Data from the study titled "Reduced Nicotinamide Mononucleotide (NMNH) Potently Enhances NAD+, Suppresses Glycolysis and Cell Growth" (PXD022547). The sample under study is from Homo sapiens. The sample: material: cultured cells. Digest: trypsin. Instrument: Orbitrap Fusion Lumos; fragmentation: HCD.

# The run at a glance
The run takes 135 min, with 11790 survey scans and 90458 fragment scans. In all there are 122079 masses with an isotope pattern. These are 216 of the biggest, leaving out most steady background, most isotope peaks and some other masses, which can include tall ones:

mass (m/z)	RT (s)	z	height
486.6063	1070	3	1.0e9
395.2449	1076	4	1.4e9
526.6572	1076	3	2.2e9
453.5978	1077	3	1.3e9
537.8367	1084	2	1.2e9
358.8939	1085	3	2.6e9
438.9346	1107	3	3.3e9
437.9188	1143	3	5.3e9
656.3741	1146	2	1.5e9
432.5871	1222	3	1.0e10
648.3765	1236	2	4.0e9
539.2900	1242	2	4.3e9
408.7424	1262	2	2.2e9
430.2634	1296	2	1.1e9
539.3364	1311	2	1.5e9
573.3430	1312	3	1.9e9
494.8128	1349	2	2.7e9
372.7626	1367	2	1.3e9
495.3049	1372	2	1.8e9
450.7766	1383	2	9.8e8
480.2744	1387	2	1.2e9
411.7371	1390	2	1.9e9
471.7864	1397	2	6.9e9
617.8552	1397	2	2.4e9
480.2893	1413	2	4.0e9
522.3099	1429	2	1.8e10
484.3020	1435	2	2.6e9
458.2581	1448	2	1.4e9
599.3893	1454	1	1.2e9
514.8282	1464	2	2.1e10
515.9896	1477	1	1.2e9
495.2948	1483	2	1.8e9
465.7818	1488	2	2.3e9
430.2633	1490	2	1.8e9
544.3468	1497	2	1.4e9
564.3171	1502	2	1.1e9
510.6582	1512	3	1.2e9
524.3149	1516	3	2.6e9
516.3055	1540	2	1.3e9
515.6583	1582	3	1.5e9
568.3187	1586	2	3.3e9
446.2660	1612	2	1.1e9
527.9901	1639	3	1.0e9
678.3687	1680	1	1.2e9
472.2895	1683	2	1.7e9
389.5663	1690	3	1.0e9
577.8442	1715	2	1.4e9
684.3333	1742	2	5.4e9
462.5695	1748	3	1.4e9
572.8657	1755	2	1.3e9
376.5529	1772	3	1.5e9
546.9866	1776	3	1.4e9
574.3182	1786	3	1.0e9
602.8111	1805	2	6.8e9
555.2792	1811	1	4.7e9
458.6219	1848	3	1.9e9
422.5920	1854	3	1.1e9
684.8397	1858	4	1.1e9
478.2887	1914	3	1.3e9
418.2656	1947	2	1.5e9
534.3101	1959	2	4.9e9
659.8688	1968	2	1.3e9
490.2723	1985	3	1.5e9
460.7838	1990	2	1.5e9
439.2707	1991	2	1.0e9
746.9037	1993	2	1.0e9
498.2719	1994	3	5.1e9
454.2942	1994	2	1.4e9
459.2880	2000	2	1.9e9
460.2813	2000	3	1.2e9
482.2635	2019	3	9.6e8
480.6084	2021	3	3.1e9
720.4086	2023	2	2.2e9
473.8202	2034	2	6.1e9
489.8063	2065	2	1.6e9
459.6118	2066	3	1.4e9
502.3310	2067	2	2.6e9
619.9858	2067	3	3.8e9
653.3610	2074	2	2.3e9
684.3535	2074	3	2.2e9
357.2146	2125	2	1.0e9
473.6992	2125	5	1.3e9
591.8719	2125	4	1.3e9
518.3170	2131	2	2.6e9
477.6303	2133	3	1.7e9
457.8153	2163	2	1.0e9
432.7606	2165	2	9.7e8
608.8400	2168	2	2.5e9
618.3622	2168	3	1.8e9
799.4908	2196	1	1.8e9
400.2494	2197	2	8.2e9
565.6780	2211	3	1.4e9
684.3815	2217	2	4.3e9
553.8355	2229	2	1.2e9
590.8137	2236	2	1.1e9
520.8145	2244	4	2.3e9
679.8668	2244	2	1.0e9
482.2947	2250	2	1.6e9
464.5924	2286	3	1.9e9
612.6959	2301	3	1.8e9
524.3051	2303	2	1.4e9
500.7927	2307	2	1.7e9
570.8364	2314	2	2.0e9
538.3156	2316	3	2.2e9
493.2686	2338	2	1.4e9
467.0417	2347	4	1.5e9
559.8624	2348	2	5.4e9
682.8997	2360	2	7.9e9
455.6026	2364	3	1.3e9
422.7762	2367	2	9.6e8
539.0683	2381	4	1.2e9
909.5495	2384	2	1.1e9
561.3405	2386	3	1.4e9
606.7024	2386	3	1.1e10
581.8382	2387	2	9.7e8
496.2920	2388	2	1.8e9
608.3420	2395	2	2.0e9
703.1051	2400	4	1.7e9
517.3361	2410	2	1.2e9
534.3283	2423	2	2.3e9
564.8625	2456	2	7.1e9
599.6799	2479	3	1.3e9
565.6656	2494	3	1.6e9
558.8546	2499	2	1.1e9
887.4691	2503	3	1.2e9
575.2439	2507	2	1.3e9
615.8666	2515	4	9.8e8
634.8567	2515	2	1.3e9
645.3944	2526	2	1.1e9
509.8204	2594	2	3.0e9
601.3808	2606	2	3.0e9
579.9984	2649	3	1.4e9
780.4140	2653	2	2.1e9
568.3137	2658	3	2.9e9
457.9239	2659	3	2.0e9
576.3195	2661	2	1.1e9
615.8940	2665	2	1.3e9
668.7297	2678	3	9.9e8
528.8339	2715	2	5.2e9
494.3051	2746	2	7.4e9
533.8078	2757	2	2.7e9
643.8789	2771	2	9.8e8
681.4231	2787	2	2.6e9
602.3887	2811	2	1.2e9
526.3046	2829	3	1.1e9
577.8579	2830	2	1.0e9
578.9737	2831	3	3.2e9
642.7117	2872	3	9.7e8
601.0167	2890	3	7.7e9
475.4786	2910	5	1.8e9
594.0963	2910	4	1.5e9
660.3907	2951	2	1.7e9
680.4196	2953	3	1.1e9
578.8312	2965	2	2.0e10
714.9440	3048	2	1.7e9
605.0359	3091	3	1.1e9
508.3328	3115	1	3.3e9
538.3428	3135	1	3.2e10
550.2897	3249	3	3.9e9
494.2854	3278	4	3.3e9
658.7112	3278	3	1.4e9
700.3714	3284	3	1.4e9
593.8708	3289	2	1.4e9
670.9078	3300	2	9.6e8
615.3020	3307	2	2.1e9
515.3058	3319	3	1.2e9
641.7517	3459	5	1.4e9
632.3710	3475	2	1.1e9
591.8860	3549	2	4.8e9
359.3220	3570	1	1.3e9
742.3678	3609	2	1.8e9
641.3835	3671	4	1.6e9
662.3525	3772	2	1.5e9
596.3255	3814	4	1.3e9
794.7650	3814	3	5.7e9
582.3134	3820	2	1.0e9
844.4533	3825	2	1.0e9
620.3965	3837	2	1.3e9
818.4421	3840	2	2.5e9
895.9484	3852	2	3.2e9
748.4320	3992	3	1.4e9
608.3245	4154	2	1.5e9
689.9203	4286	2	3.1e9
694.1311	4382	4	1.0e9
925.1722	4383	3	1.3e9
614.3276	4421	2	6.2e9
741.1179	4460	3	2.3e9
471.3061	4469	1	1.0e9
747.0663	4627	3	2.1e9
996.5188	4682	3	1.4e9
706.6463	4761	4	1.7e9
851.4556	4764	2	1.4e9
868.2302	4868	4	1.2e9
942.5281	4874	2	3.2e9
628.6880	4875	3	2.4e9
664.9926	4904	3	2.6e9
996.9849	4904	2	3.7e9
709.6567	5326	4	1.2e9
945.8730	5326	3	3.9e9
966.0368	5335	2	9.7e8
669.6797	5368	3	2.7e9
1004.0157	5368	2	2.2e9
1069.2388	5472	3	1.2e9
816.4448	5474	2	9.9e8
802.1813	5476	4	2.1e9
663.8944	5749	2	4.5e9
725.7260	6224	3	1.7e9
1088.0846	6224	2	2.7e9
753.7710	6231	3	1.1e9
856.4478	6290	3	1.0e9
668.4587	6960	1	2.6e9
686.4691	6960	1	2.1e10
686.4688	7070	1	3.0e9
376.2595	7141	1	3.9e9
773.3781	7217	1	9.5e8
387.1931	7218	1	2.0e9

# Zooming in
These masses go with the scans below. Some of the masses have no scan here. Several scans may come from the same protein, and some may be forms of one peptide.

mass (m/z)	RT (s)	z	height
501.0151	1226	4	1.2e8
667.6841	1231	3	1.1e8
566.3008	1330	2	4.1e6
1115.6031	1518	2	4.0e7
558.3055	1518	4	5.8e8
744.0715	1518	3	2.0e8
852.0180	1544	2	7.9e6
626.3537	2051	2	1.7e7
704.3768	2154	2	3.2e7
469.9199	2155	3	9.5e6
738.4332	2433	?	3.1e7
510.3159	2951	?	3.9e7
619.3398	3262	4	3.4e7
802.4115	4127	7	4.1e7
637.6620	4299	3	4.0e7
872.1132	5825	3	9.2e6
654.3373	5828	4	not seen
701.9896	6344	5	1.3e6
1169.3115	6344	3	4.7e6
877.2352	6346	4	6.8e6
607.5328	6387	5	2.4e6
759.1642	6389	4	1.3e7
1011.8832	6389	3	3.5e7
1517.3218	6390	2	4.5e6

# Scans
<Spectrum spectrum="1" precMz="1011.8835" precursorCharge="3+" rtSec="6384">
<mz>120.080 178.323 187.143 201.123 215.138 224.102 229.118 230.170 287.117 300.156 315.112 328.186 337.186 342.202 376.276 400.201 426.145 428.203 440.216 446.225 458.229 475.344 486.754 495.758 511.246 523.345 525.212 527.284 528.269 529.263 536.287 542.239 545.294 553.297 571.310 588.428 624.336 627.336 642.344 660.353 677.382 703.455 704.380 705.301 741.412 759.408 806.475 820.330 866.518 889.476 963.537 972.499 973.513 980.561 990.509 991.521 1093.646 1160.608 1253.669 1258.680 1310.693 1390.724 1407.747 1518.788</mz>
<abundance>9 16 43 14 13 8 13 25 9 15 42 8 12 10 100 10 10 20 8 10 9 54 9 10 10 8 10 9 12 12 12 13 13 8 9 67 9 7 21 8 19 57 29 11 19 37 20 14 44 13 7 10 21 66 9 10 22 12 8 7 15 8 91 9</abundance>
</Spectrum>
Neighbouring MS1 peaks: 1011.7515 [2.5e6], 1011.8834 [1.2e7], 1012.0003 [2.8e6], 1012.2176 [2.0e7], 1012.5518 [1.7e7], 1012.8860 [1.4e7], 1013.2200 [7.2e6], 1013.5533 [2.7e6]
Assigned peaks: y1 +K[+229.1629] 376.276, y2 +V 475.344, y3 +L 588.428, y4 +D 703.455, y5 +Y 866.518, y6 +N 980.561, y7 +I 1093.646, y8 +C[+57.0215] 1253.669, y8^2 627.336, y9 +G 1310.693, y10 +P 1407.747, y10^2 704.380, b2 +TI 215.138, b7 660.353, b10 +VVD 973.513, y6-NH3 963.537, y10-NH3 1390.724, y11-NH3 1518.788, y11-H2O^2 759.408, b5-H2O 458.229, b6-H2O 571.310, b7-H2O 642.344, b8-H2O 741.412, a2 187.143, internal IS 201.123, internal DL 229.118, internal IDA 300.156, internal PGC[+57.0215] 315.112, internal VDL 328.186, internal DLI 342.202, internal PGC[+57.0215]IN 542.239, internal PGC[+57.0215]INY 705.301, intact tag 230.170
Peptide candidates:
  TISSSLAVVDLIDAIQPGC[+57.0215]INYDLVK[+229.1629]	very strong
From: Plastin-3 (PLS3, P13797)

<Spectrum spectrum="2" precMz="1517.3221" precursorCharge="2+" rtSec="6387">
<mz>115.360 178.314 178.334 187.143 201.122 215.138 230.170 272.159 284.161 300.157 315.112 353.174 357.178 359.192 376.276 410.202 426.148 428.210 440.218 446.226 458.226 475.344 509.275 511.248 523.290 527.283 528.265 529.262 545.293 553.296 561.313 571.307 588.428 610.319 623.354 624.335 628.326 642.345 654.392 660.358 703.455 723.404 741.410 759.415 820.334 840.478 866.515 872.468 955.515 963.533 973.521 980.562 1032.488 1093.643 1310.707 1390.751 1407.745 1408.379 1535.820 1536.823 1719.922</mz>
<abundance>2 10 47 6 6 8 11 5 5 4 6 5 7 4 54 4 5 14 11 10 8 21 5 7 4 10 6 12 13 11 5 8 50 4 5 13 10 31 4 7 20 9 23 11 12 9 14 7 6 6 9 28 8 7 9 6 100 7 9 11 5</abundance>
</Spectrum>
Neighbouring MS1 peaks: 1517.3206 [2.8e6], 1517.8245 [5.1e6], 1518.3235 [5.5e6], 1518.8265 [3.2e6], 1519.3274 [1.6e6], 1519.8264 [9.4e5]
Same neutral mass as scan 1, at another charge and at about the same time. Shared peaks include that scan's y2, y3, y4, y5, y6, y7, y9 and y10.
Assigned peaks: y1 +K[+229.1629] 376.276, y2 +V 475.344, y3 +L 588.428, y4 +D 703.455, y5 +Y 866.515, y6 +N 980.562, y7 +I 1093.643, y9 +GC[+57.0215] 1310.707, y10 +P 1407.745, y11 +Q 1535.820, y13 +AI 1719.922, b2 +TI 215.138, b7 660.358, b8 +V 759.415, b10 +VD 973.521, y6-NH3 963.533, b3-H2O 284.161, b5-H2O 458.226, b6-H2O 571.307, b7-H2O 642.345, b8-H2O 741.410, b9-H2O 840.478, b10-H2O 955.515, a2 187.143, internal IS 201.122, internal SLA 272.159, internal IDA 300.157, internal PGC[+57.0215] 315.112, internal SSLA 359.192, intact tag 230.170, y11 isotope 1536.823
Peptide candidates:
  TISSSLAVVDLIDAIQPGC[+57.0215]INYDLVK[+229.1629]	very strong
From: Plastin-3 (PLS3, P13797)

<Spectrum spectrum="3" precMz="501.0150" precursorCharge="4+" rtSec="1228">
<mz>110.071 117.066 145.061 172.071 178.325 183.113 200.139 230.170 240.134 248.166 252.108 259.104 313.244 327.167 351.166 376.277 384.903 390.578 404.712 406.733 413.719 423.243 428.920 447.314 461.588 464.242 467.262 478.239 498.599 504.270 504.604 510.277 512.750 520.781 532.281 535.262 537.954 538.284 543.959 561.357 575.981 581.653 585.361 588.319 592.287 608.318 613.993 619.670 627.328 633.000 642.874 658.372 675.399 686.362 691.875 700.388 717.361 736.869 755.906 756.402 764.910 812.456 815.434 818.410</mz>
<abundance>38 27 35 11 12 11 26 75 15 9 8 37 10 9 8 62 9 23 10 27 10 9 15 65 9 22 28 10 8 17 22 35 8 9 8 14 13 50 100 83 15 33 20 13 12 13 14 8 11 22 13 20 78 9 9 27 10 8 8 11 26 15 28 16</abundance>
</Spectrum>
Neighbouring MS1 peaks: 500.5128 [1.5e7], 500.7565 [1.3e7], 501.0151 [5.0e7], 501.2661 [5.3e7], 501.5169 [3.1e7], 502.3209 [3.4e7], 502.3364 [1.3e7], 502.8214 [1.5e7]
Assigned peaks: y1 +K[+229.1629] 376.277, y2 +A 447.314, y3 +N 561.357, y4 +N 675.399, y5 +H 812.456, y5^2 406.733, y6^2 +K[+229.1629] 585.361, y6^3 390.578, y7^2 +D 642.874, y7^3 428.920, y8^2 +D 700.388, y8^3 467.262, y9^2 +E 764.910, y9^3 510.277, y10^2 +T 815.434, y10^3 543.959, y11^3 +L 581.653, y12^3 +N 619.670, b2 +SG 145.061, b3 +N 259.104, y4-NH3 658.372, y8-NH3^2 691.875, y9-H2O^2 755.906, y9-NH3^2 756.402, a2 117.066, internal GN 172.071, internal HN 252.108, internal DDK[+229.1629] 588.319, internal EDDK[+229.1629] 717.361, imm(H) 110.071, intact tag 230.170
Peptide candidates:
  SGNLTEDDK[+229.1629]HNNAK[+229.1629]	very strong
From: Plastin-3 (PLS3, P13797)

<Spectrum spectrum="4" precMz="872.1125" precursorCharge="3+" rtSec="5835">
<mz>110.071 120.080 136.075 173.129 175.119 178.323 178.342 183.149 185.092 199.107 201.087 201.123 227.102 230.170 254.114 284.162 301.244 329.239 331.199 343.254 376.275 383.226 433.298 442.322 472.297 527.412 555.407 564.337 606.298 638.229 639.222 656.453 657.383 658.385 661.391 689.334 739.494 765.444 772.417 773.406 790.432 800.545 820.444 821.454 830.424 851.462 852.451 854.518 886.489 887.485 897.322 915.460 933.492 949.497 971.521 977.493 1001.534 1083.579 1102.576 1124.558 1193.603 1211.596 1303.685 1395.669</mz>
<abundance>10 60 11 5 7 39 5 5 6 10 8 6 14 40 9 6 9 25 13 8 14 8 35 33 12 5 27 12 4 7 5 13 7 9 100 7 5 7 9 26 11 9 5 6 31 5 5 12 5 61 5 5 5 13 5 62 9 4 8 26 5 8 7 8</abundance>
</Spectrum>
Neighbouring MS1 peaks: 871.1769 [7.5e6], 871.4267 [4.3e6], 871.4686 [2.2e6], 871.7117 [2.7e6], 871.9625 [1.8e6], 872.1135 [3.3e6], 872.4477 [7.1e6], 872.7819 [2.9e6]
Assigned peaks: y1 +K[+229.1629] 376.275, y2 +G 433.298, y3 +M 564.337, y4 +P 661.391, y4^2 331.199, y5 +E 790.432, y6 +P 887.485, y7 +N 1001.534, y8 +T 1102.576, b1 +[+229.1629]-L 343.254, b2 +E 472.297, b4 +WD 773.406, b5 +G 830.424, b6 +F 977.493, b7 +F 1124.558, b8 +S 1211.596, y5-H2O 772.417, b10-H2O 1395.669, a6 949.497, internal TV-CO 173.129, internal PE-CO 199.107, internal TV 201.123, internal PE 227.102, imm(F) 120.080, intact tag 230.170
Peptide candidates:
  [+229.1629]-LEWDGFFSTTVTNPEPMGK[+229.1629]	very strong
From: DNA (cytosine-5)-methyltransferase 1 (DNMT1, P26358)

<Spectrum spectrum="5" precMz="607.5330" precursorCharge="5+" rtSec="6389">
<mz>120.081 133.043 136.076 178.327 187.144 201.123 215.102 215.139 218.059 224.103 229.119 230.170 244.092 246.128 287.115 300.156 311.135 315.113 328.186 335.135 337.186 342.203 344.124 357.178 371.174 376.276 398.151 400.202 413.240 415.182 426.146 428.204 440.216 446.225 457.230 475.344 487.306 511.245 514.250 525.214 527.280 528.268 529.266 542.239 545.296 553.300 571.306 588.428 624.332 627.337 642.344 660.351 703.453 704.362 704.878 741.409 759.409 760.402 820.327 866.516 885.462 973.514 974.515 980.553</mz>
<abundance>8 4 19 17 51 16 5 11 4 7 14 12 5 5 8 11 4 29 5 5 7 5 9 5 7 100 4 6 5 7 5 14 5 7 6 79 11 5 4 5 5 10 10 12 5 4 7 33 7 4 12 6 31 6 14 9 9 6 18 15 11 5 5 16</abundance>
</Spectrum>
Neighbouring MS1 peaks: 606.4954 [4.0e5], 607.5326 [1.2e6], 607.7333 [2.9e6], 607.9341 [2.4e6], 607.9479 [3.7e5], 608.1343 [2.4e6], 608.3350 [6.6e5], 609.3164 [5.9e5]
Same neutral mass as scan 1, at another charge and at about the same time. Recurring here: that scan's b10, y1, y2, y3, y4, y5, y6 and y8^2.
Assigned peaks: y1 +K[+229.1629] 376.276, y2 +V 475.344, y3 +L 588.428, y4 +D 703.453, y5 +Y 866.516, y6 +N 980.553, y8^2 +C[+57.0215]I 627.337, y15^2 974.515, b2 +TI 215.139, b7 660.351, b10 +VVD 973.514, y11-H2O^2 759.409, b6-H2O 571.306, b7-H2O 642.344, b8-H2O 741.409, a2 187.144, internal IS 201.123, internal VD 215.102, internal GC[+57.0215] 218.059, internal DL 229.119, internal IDA 300.156, internal PGC[+57.0215] 315.113, internal VDL 328.186, internal DLI 342.203, internal LIDA 413.240, internal DLID 457.230, internal PGC[+57.0215]IN 542.239, imm(C(cam)) 133.043, imm(Y) 136.076, intact tag 230.170
Peptide candidates:
  TISSSLAVVDLIDAIQPGC[+57.0215]INYDLVK[+229.1629]	strong
From: Plastin-3 (PLS3, P13797)

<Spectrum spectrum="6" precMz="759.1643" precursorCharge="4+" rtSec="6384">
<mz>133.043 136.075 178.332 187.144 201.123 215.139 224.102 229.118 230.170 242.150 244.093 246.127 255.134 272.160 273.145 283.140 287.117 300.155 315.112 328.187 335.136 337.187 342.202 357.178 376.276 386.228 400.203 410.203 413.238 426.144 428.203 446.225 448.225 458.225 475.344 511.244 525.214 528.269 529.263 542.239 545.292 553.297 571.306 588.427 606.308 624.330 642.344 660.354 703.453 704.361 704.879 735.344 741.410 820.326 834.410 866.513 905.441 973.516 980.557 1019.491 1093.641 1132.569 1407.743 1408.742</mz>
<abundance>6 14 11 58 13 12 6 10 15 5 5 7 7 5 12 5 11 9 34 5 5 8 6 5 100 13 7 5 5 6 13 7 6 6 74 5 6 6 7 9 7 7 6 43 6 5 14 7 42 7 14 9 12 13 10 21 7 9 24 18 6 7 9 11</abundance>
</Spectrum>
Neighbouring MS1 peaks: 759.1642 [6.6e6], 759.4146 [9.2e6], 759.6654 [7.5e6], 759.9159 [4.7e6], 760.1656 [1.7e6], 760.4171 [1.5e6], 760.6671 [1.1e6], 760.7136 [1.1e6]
Same neutral mass as scan 5, in a different charge state and at about the same time. Recurring here: scan 5's b7, b10, y1, y2, y3, y4, y5 and y6.
Assigned peaks: y1 +K[+229.1629] 376.276, y2 +V 475.344, y3 +L 588.427, y4 +D 703.453, y5 +Y 866.513, y6 +N 980.557, y7 +I 1093.641, y10 +PGC[+57.0215] 1407.743, b2 +TI 215.139, b7 660.354, b10 +VVD 973.516, b5-H2O 458.225, b6-H2O 571.306, b7-H2O 642.344, b8-H2O 741.410, a2 187.144, internal IS 201.123, internal DL 229.118, internal IQ 242.150, internal SLA 272.160, internal QPG 283.140, internal IDA 300.155, internal PGC[+57.0215] 315.112, internal VDL 328.187, internal DLI 342.202, internal LIDA 413.238, internal PGC[+57.0215]IN 542.239, imm(C(cam)) 133.043, imm(Y) 136.075, intact tag 230.170, y10 isotope 1408.742
Peptide candidates:
  TISSSLAVVDLIDAIQPGC[+57.0215]INYDLVK[+229.1629]	strong
From: Plastin-3 (PLS3, P13797)

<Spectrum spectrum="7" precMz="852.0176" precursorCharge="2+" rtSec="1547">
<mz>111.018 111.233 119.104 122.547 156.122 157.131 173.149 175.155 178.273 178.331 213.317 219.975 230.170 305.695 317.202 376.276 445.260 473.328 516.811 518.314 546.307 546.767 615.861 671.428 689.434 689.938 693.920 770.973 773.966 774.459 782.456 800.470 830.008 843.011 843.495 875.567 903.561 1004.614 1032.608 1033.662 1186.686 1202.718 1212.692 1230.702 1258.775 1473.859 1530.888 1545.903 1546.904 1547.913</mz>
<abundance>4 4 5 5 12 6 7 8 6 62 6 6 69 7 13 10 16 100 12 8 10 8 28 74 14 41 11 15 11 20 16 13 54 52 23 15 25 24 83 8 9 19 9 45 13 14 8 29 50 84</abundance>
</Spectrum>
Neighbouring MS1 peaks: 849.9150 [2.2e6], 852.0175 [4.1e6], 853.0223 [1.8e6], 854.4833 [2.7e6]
Assigned peaks: y1 +K[+229.1629] 376.276, y2 +P 473.328, y4 +PT 671.428, y5 +E 800.470, y7 +TK[+229.1629] 1258.775, y8^2 +Q 693.920, b1 +[+229.1629]-S 317.202, b2 +Q 445.260, b3 +T 546.307, b4 +K[+229.1629] 903.561, b5 +E 1032.608, b5^2 516.811, b7 +PT 1230.702, b7^2 615.861, y5-H2O 782.456, b7-H2O 1212.692, a3 518.314, a4 875.567, a5 1004.614, a7 1202.718, prec-H2O^2 843.011, intact tag 230.170
Peptide candidates:
  [+229.1629]-SQTK[+229.1629]EPTPK[+229.1629]	very strong
From: DNA (cytosine-5)-methyltransferase 1 (DNMT1, P26358)

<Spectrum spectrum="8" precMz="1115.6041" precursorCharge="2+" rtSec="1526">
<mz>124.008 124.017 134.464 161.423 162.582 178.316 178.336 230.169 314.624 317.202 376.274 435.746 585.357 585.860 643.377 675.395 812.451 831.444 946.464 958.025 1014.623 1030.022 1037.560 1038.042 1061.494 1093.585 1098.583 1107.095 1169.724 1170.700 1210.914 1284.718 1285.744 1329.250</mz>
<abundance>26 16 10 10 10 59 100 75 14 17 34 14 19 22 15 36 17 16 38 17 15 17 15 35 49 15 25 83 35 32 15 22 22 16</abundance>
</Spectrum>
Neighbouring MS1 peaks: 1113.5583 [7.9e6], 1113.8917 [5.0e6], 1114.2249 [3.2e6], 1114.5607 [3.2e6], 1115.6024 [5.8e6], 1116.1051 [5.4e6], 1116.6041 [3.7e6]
Compared with scan 3, this peptide measures about 229.16 Da heavier. Recurring here: that scan's y1, y4 and y5.
Assigned peaks: y1 +K[+229.1629] 376.274, y4 +NNA 675.395, y5 +H 812.451, y6 +K[+229.1629] 1169.724, y7 +D 1284.718, b1 +[+229.1629]-S 317.202, b6 831.444, b7 +D 946.464, b8 +D 1061.494, prec-NH3^2 1107.095, intact tag 230.169
Peptide candidates:
  [+229.1629]-SGNLTEDDK[+229.1629]HNNAK[+229.1629]	very strong
From: Plastin-3 (PLS3, P13797)

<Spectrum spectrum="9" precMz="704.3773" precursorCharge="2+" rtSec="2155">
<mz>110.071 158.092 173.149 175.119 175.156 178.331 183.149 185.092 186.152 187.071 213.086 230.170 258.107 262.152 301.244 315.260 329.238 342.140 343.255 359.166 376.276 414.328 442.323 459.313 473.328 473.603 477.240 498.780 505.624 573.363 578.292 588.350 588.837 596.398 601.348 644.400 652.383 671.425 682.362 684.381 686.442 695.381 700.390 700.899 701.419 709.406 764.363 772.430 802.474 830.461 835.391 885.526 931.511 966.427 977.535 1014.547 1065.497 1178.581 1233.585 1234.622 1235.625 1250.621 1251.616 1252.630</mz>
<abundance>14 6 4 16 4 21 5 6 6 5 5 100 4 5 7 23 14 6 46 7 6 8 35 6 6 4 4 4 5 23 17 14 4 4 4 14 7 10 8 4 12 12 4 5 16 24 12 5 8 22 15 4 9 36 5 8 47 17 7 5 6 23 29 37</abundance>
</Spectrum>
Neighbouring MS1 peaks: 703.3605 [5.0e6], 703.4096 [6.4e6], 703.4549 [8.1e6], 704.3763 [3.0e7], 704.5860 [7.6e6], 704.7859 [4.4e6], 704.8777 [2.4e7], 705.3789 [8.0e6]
Assigned peaks: y1 +R 175.119, y2 +S 262.152, y4 +TN 477.240, y5 +T 578.292, y7 +GE 764.363, y8 +A 835.391, y9 +M 966.427, y10 +V 1065.497, b1 +[+229.1629]-L 343.255, b2 +V 442.323, b3 +M 573.363, b4 +A 644.400, b5 +G 701.419, b6 +E 830.461, b7 +T 931.511, y1-NH3 158.092, y3-NH3 359.166, b8-H2O 1014.547, a1 315.260, a2 414.328, a6 802.474, prec-H2O^2 695.381, internal GE 187.071, internal AGE 258.107, intact tag 230.170
Peptide candidates:
  [+229.1629]-LVMAGETTNSR	very strong
From: DNA (cytosine-5)-methyltransferase 1 (DNMT1, P26358)

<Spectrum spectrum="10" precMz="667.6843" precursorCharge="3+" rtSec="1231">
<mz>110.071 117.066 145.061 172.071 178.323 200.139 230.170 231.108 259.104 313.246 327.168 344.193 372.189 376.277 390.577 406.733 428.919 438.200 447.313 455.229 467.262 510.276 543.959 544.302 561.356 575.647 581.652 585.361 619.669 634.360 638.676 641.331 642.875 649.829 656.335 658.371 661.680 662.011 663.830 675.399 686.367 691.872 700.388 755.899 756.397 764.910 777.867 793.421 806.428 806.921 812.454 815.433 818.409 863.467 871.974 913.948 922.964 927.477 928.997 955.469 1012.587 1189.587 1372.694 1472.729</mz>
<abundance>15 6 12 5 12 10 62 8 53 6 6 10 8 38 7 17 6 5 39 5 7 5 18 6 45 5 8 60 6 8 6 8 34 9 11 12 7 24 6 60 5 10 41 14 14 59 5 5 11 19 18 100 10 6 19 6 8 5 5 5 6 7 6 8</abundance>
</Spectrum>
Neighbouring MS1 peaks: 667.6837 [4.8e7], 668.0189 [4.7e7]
The same neutral mass as scan 3, in a different charge state and at about the same time. Recurring here: that scan's y5^2, y6^2, y7^2, y8^2, y9^2, y10^2, y11^3 and y12^3.
Assigned peaks: y1 +K[+229.1629] 376.277, y2 +A 447.313, y3 +N 561.356, y4 +N 675.399, y5 +H 812.454, y5^2 406.733, y6^2 +K[+229.1629] 585.361, y7^2 +D 642.875, y8^2 +D 700.388, y9^2 +E 764.910, y10^2 +T 815.433, y11^2 +L 871.974, y11^3 581.652, y12^2 +N 928.997, y12^3 619.669, y13^3 +G 638.676, b2 +SG 145.061, b3 +N 259.104, b4 +L 372.189, b9 1189.587, b10^2 +H 663.830, b12^2 +NN 777.867, y4-NH3 658.371, y7-NH3^2 634.360, y8-NH3^2 691.872, y9-H2O^2 755.899, y9-NH3^2 756.397, y10-H2O^2 806.428, y10-NH3^2 806.921, y11-NH3^2 863.467, b5-H2O 455.229, a2 117.066, a3 231.108, a4 344.193, prec-H2O^3 661.680, prec-NH3^3 662.011, internal GN 172.071, imm(H) 110.071, intact tag 230.170
Peptide candidates:
  SGNLTEDDK[+229.1629]HNNAK[+229.1629]	very strong
From: Plastin-3 (PLS3, P13797)

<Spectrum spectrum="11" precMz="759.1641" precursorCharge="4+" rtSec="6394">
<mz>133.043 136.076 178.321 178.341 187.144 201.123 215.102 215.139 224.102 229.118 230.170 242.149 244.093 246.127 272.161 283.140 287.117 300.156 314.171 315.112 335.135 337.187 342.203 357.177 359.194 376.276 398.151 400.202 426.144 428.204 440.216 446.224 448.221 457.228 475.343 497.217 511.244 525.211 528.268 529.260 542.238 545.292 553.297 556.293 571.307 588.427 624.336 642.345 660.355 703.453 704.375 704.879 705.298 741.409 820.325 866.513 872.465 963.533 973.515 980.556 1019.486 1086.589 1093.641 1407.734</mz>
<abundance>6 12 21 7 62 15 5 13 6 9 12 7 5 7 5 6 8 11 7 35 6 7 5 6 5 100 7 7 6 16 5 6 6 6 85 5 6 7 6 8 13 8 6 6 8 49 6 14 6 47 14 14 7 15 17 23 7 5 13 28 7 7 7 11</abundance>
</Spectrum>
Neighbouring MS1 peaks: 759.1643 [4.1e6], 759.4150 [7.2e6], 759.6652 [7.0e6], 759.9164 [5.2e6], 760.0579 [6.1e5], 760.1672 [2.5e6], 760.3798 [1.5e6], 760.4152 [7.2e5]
The same precursor as scan 6 and at about the same time. Shared peaks include that scan's y1, y2, y3, y4, y5, y6, y7 and y10.
Assigned peaks: y1 +K[+229.1629] 376.276, y2 +V 475.343, y3 +L 588.427, y4 +D 703.453, y5 +Y 866.513, y6 +N 980.556, y7 +I 1093.641, y10 +PGC[+57.0215] 1407.734, y10^2 704.375, b2 +TI 215.139, b7 660.355, b10 +VVD 973.515, b11 +L 1086.589, y6-NH3 963.533, b6-H2O 571.307, b7-H2O 642.345, b8-H2O 741.409, a2 187.144, internal IS 201.123, internal VD 215.102, internal DL 229.118, internal IQ 242.149, internal SLA 272.161, internal QPG 283.140, internal IDA 300.156, internal VVD 314.171, internal PGC[+57.0215] 315.112, internal DLI 342.203, internal SSLA 359.194, internal DLID 457.228, internal PGC[+57.0215]IN 542.238, internal PGC[+57.0215]INY 705.298, imm(C(cam)) 133.043, imm(Y) 136.076, intact tag 230.170, y10^2 isotope 704.879
Peptide candidates:
  TISSSLAVVDLIDAIQPGC[+57.0215]INYDLVK[+229.1629]	strong
From: Plastin-3 (PLS3, P13797)

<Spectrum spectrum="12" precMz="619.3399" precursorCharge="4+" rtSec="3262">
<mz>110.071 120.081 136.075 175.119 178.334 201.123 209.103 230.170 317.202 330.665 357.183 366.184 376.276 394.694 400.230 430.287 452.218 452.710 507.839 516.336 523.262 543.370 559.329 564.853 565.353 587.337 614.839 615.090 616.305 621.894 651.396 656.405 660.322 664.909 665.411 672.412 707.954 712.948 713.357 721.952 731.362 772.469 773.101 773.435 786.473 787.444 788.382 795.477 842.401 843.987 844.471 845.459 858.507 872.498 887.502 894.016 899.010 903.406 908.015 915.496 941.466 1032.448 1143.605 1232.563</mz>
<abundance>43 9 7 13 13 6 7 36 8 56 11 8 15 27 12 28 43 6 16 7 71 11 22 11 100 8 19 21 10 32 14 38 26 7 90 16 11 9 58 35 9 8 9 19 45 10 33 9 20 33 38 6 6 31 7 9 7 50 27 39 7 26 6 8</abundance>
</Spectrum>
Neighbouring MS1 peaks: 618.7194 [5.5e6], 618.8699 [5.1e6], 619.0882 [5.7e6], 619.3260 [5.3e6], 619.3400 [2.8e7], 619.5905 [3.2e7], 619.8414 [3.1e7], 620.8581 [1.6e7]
Assigned peaks: y1 +R 175.119, y4 +AYN 523.262, y5 +H 660.322, y5^2 330.665, y6 +A 731.362, y6^2 366.184, y7 +G 788.382, y7^2 394.694, y8 +N[+0.9840] 903.406, y9 +E 1032.448, y11 +SL 1232.563, b1 +[+229.1629]-S 317.202, b2 +L 430.287, b3 +L 543.370, b5^2 +NK[+229.1629] 507.839, b6^2 +D 565.353, b7^2 +L 621.894, b8^2 +S 665.411, b9^2 +L 721.952, b10^2 +E 786.473, b11^2 +N[+0.9840] 843.987, b12^2 +G 872.498, b13^2 +A 908.015, b8-H2O^2 656.405, b9-H2O^2 712.948, b13-H2O^2 899.010, prec-H2O^4 614.839, prec-NH3^4 615.090, internal LS 201.123, internal AH 209.103, internal NK[+229.1629]D 587.337, imm(H) 110.071, imm(Y) 136.075, intact tag 230.170
Peptide candidates:
  [+229.1629]-SLLNK[+229.1629]DLSLEN[+0.9840]GAHAYNR	very strong
From: DNA (cytosine-5)-methyltransferase 1 (DNMT1, P26358)

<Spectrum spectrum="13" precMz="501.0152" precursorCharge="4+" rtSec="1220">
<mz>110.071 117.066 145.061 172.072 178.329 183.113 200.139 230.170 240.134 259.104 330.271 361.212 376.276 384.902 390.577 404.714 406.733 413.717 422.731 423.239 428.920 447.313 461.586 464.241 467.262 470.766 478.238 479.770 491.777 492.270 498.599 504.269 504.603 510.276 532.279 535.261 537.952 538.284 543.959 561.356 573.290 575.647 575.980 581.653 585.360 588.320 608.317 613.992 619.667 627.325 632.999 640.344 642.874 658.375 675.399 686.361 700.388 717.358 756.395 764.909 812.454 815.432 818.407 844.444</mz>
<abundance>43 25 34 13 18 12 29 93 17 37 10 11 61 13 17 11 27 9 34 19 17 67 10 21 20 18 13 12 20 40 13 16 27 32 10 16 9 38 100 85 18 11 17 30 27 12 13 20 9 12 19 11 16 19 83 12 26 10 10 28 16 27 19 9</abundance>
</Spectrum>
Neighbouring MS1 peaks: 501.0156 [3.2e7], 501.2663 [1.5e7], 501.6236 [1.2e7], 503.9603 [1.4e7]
Same neutral mass as scan 10, in a different charge state and at about the same time. The peaks in common include that scan's y5^2, y6^2, y7^2, y8^2, y9^2, y10^2, y11^3 and y12^3.
Assigned peaks: y1 +K[+229.1629] 376.276, y2 +A 447.313, y3 +N 561.356, y4 +N 675.399, y5 +H 812.454, y5^2 406.733, y6^2 +K[+229.1629] 585.360, y6^3 390.577, y7^2 +D 642.874, y7^3 428.920, y8^2 +D 700.388, y8^3 467.262, y9^2 +E 764.909, y9^3 510.276, y10^2 +T 815.432, y10^3 543.959, y11^3 +L 581.653, y12^3 +N 619.667, b2 +SG 145.061, b3 +N 259.104, y4-NH3 658.375, y9-NH3^2 756.395, a2 117.066, internal GN 172.072, internal DDK[+229.1629] 588.320, internal EDDK[+229.1629] 717.358, imm(H) 110.071, intact tag 230.170
Peptide candidates:
  SGNLTEDDK[+229.1629]HNNAK[+229.1629]	very strong
From: Plastin-3 (PLS3, P13797)

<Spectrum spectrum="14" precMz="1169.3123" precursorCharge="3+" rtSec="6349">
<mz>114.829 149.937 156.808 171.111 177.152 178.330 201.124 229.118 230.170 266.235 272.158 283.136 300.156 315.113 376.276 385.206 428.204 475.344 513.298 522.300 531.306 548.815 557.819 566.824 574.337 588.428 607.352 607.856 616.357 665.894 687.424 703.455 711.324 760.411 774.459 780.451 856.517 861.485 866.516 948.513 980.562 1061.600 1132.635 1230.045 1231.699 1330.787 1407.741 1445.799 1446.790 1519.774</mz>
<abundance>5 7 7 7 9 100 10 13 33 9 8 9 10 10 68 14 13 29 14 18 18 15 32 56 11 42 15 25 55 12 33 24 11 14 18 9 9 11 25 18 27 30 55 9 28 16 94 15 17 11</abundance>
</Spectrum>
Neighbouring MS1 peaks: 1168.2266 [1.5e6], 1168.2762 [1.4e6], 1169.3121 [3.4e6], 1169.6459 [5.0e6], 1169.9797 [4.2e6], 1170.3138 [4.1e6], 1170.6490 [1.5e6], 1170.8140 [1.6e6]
Against scan 2, the neutral mass is about 472.29 Da heavier. The peaks in common include that scan's y1, y2, y3, y4, y5, y6 and y10. Shifted by that mass: that scan's b2 to 687.424 (b4 here), b7 to 1132.635 (b9 here), b8 to 1231.699 (b10 here), b10 to 1445.799 (b12 here).
Assigned peaks: y1 +K[+229.1629] 376.276, y2 +V 475.344, y3 +L 588.428, y4 +D 703.455, y5 +Y 866.516, y6 +N 980.562, y10 1407.741, b3 +DK[+229.1629]T 574.337, b4 +I 687.424, b5 +S 774.459, b6 +S 861.485, b7 +S 948.513, b8 +L 1061.600, b8^2 531.306, b9 +A 1132.635, b9^2 566.824, b10 +V 1231.699, b10^2 616.357, b11 +V 1330.787, b11^2 665.894, b12 +D 1445.799, b8-H2O^2 522.300, b9-H2O^2 557.819, b10-H2O^2 607.352, b10-NH3^2 607.856, internal AV 171.111, internal IS 201.124, internal DL 229.118, internal SLA 272.158, internal IDA 300.156, internal PGC[+57.0215] 315.113, internal AVVD 385.206, intact tag 230.170, b12 isotope 1446.790
Peptide candidates:
  DK[+229.1629]TISSSLAVVDLIDAIQPGC[+57.0215]INYDLVK[+229.1629]	strong
  K[+229.1629]DTISSSLAVVDLIDAIQPGC[+57.0215]INYDLVK[+229.1629]	very weak
From: Plastin-3 (PLS3, P13797)

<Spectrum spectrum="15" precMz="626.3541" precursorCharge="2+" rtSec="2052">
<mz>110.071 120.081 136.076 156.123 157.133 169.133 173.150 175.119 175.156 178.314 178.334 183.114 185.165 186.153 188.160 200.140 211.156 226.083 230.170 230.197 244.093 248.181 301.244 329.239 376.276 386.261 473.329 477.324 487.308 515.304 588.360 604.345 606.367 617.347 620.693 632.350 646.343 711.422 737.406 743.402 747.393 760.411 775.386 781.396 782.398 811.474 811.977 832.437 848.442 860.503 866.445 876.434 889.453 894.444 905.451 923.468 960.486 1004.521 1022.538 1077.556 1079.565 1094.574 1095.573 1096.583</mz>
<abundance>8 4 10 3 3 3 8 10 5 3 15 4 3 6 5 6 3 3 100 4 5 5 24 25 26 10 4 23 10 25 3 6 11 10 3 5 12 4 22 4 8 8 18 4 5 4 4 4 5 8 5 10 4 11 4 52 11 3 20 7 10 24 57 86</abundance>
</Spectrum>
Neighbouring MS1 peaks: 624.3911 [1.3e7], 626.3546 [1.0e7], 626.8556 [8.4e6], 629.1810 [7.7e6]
Assigned peaks: y1 +K[+229.1629] 376.276, y2 +T 477.324, y3 +E 606.367, y4 +M 737.406, y5 +E 866.445, y6 +G 923.468, b1 +[+229.1629]-V 329.239, b2 +G 386.261, b3 +E 515.304, b4 +M 646.343, b5 +E 775.386, b6 +T 876.434, y3-H2O 588.360, y5-H2O 848.442, a1 301.244, a3 487.308, a5 747.393, prec-H2O^2 617.347, intact tag 230.170
Peptide candidates:
  [+229.1629]-VGEMETK[+229.1629]	very strong
From: KH domain-containing RNA-binding protein QKI (QKI, Q96PU8)

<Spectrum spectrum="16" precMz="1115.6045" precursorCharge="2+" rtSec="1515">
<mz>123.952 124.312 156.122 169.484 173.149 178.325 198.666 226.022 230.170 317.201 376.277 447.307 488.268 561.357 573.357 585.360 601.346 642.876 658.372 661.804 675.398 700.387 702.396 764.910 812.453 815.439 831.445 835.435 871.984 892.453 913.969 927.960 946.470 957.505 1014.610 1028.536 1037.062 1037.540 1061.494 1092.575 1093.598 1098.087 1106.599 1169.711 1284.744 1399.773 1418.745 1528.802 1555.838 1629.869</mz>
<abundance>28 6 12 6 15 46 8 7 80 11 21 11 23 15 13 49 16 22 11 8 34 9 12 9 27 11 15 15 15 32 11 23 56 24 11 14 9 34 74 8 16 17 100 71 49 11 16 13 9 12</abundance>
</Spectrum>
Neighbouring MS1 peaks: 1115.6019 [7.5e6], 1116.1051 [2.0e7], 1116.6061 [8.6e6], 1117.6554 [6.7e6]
Same precursor as scan 8 and at about the same time. The peaks in common include scan 8's b6, b7, b8, y1, y4, y5, y6 and y7.
Assigned peaks: y1 +K[+229.1629] 376.277, y2 +A 447.307, y3 +N 561.357, y4 +N 675.398, y5 +H 812.453, y6 +K[+229.1629] 1169.711, y7 +D 1284.744, y7^2 642.876, y8 +D 1399.773, y8^2 700.387, y9 +E 1528.802, y9^2 764.910, y10 +T 1629.869, y10^2 815.439, y11^2 +L 871.984, y13^2 +GN 957.505, b1 +[+229.1629]-S 317.201, b3 +GN 488.268, b4 +L 601.346, b5 +T 702.396, b6 +E 831.445, b7 +D 946.470, b8 +D 1061.494, b9 +K[+229.1629] 1418.745, b10 +H 1555.838, b11^2 +N 835.435, b12^2 +N 892.453, b13^2 +A 927.960, y4-NH3 658.372, a4 573.357, prec-H2O^2 1106.599, intact tag 230.170
Peptide candidates:
  [+229.1629]-SGNLTEDDK[+229.1629]HNNAK[+229.1629]	very strong
From: Plastin-3 (PLS3, P13797)

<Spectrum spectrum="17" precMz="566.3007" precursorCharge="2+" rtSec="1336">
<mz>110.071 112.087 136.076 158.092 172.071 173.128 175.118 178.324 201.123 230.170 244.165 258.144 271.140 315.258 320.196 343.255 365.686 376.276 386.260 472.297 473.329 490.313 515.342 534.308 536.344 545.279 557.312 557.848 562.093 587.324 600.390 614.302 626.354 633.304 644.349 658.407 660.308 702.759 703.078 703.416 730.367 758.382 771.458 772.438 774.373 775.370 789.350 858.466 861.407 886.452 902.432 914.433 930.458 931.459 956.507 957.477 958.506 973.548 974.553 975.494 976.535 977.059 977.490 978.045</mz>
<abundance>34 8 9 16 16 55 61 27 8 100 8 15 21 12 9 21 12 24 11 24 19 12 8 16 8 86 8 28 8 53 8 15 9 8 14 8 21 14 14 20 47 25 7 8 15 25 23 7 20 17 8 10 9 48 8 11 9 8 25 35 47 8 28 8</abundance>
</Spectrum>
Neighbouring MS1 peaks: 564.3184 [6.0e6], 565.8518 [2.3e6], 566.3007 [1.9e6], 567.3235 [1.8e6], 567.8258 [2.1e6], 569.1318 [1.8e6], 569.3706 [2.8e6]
Assigned peaks: y1 +R 175.118, y5 545.279, y6 +N[+0.9840] 660.308, y7 +E 789.350, b1 +[+229.1629]-L 343.255, b2 +E 472.297, b3 +N[+0.9840] 587.324, b4 +G 644.349, b5 +N 758.382, b6 +Q 886.452, b7 +A 957.477, y1-NH3 158.092, a1 315.258, imm(R-NH3) 112.087, intact tag 230.170
Peptide candidates:
  [+229.1629]-LEN[+0.9840]GNQAR	very strong
From: DNA (cytosine-5)-methyltransferase 1 (DNMT1, P26358)

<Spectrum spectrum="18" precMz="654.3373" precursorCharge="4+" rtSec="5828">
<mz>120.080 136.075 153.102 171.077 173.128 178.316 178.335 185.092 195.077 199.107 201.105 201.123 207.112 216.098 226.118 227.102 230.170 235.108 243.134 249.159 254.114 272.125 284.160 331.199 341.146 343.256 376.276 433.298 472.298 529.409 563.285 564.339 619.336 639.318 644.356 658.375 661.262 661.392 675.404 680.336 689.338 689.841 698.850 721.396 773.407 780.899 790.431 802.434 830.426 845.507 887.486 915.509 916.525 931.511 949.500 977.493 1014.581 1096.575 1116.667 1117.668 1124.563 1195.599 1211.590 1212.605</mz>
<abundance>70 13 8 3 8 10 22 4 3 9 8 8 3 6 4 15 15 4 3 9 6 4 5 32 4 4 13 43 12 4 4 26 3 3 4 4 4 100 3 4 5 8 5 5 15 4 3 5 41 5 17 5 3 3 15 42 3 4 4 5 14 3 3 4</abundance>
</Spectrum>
The same neutral mass as scan 4, in a different charge state and at about the same time. The peaks in common include scan 4's b8, y1, y2, y3, y4, y4^2, y5 and y6.
Assigned peaks: y1 +K[+229.1629] 376.276, y2 +G 433.298, y3 +M 564.339, y4 +P 661.392, y4^2 331.199, y5 +E 790.431, y6 +P 887.486, b1 +[+229.1629]-L 343.256, b2 +E 472.298, b3 +W 658.375, b4 +D 773.407, b5 +G 830.426, b6 +F 977.493, b7 +F 1124.563, b8 +S 1211.590, a5 802.434, a6 949.500, a7 1096.575, internal TV-CO 173.128, internal PE-CO 199.107, internal TV 201.123, internal FS-CO 207.112, internal TN 216.098, internal PE 227.102, internal FS 235.108, internal NPE 341.146, imm(F) 120.080, intact tag 230.170
Peptide candidates:
  [+229.1629]-LEWDGFFSTTVTNPEPMGK[+229.1629]	very strong
From: DNA (cytosine-5)-methyltransferase 1 (DNMT1, P26358)

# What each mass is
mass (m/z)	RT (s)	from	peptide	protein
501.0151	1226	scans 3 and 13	SGNLTEDDK[+229.1629]HNNAK[+229.1629]	PLS3
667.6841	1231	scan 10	SGNLTEDDK[+229.1629]HNNAK[+229.1629]	PLS3
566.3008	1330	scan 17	[+229.1629]-LEN[+0.9840]GNQAR	DNMT1
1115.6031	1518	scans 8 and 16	[+229.1629]-SGNLTEDDK[+229.1629]HNNAK[+229.1629]	PLS3
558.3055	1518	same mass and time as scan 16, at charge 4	[+229.1629]-SGNLTEDDK[+229.1629]HNNAK[+229.1629]	PLS3
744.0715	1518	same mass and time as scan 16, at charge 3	[+229.1629]-SGNLTEDDK[+229.1629]HNNAK[+229.1629]	PLS3
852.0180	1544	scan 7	[+229.1629]-SQTK[+229.1629]EPTPK[+229.1629]	DNMT1
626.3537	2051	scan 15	[+229.1629]-VGEMETK[+229.1629]	QKI
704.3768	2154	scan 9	[+229.1629]-LVMAGETTNSR	DNMT1
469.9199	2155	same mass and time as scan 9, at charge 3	[+229.1629]-LVMAGETTNSR	DNMT1
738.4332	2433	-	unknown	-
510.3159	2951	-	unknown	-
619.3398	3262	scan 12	[+229.1629]-SLLNK[+229.1629]DLSLEN[+0.9840]GAHAYNR	DNMT1
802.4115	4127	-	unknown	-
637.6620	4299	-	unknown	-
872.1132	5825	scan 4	[+229.1629]-LEWDGFFSTTVTNPEPMGK[+229.1629]	DNMT1
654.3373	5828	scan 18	[+229.1629]-LEWDGFFSTTVTNPEPMGK[+229.1629]	DNMT1
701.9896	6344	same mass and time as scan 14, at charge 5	DK[+229.1629]TISSSLAVVDLIDAIQPGC[+57.0215]INYDLVK[+229.1629]	PLS3
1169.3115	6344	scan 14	DK[+229.1629]TISSSLAVVDLIDAIQPGC[+57.0215]INYDLVK[+229.1629]	PLS3
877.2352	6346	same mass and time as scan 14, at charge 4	DK[+229.1629]TISSSLAVVDLIDAIQPGC[+57.0215]INYDLVK[+229.1629]	PLS3
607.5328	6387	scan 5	TISSSLAVVDLIDAIQPGC[+57.0215]INYDLVK[+229.1629]	PLS3
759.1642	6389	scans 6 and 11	TISSSLAVVDLIDAIQPGC[+57.0215]INYDLVK[+229.1629]	PLS3
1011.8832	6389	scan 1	TISSSLAVVDLIDAIQPGC[+57.0215]INYDLVK[+229.1629]	PLS3
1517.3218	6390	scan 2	TISSSLAVVDLIDAIQPGC[+57.0215]INYDLVK[+229.1629]	PLS3

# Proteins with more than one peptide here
- Scans 1, 2, 3, 5, 6, 8, 10, 11, 13, 14 and 16: 3 peptides of Plastin-3 (PLS3, P13797). These scans cover residues 546-587 of its 630 residues.
- Scans 4, 7, 9, 12, 17 and 18: 5 peptides of DNA (cytosine-5)-methyltransferase 1 (DNMT1, P26358). These scans cover residues 84-101, 107-114, 247-255, 1197-1207 and 1517-1535 of its 1616 residues.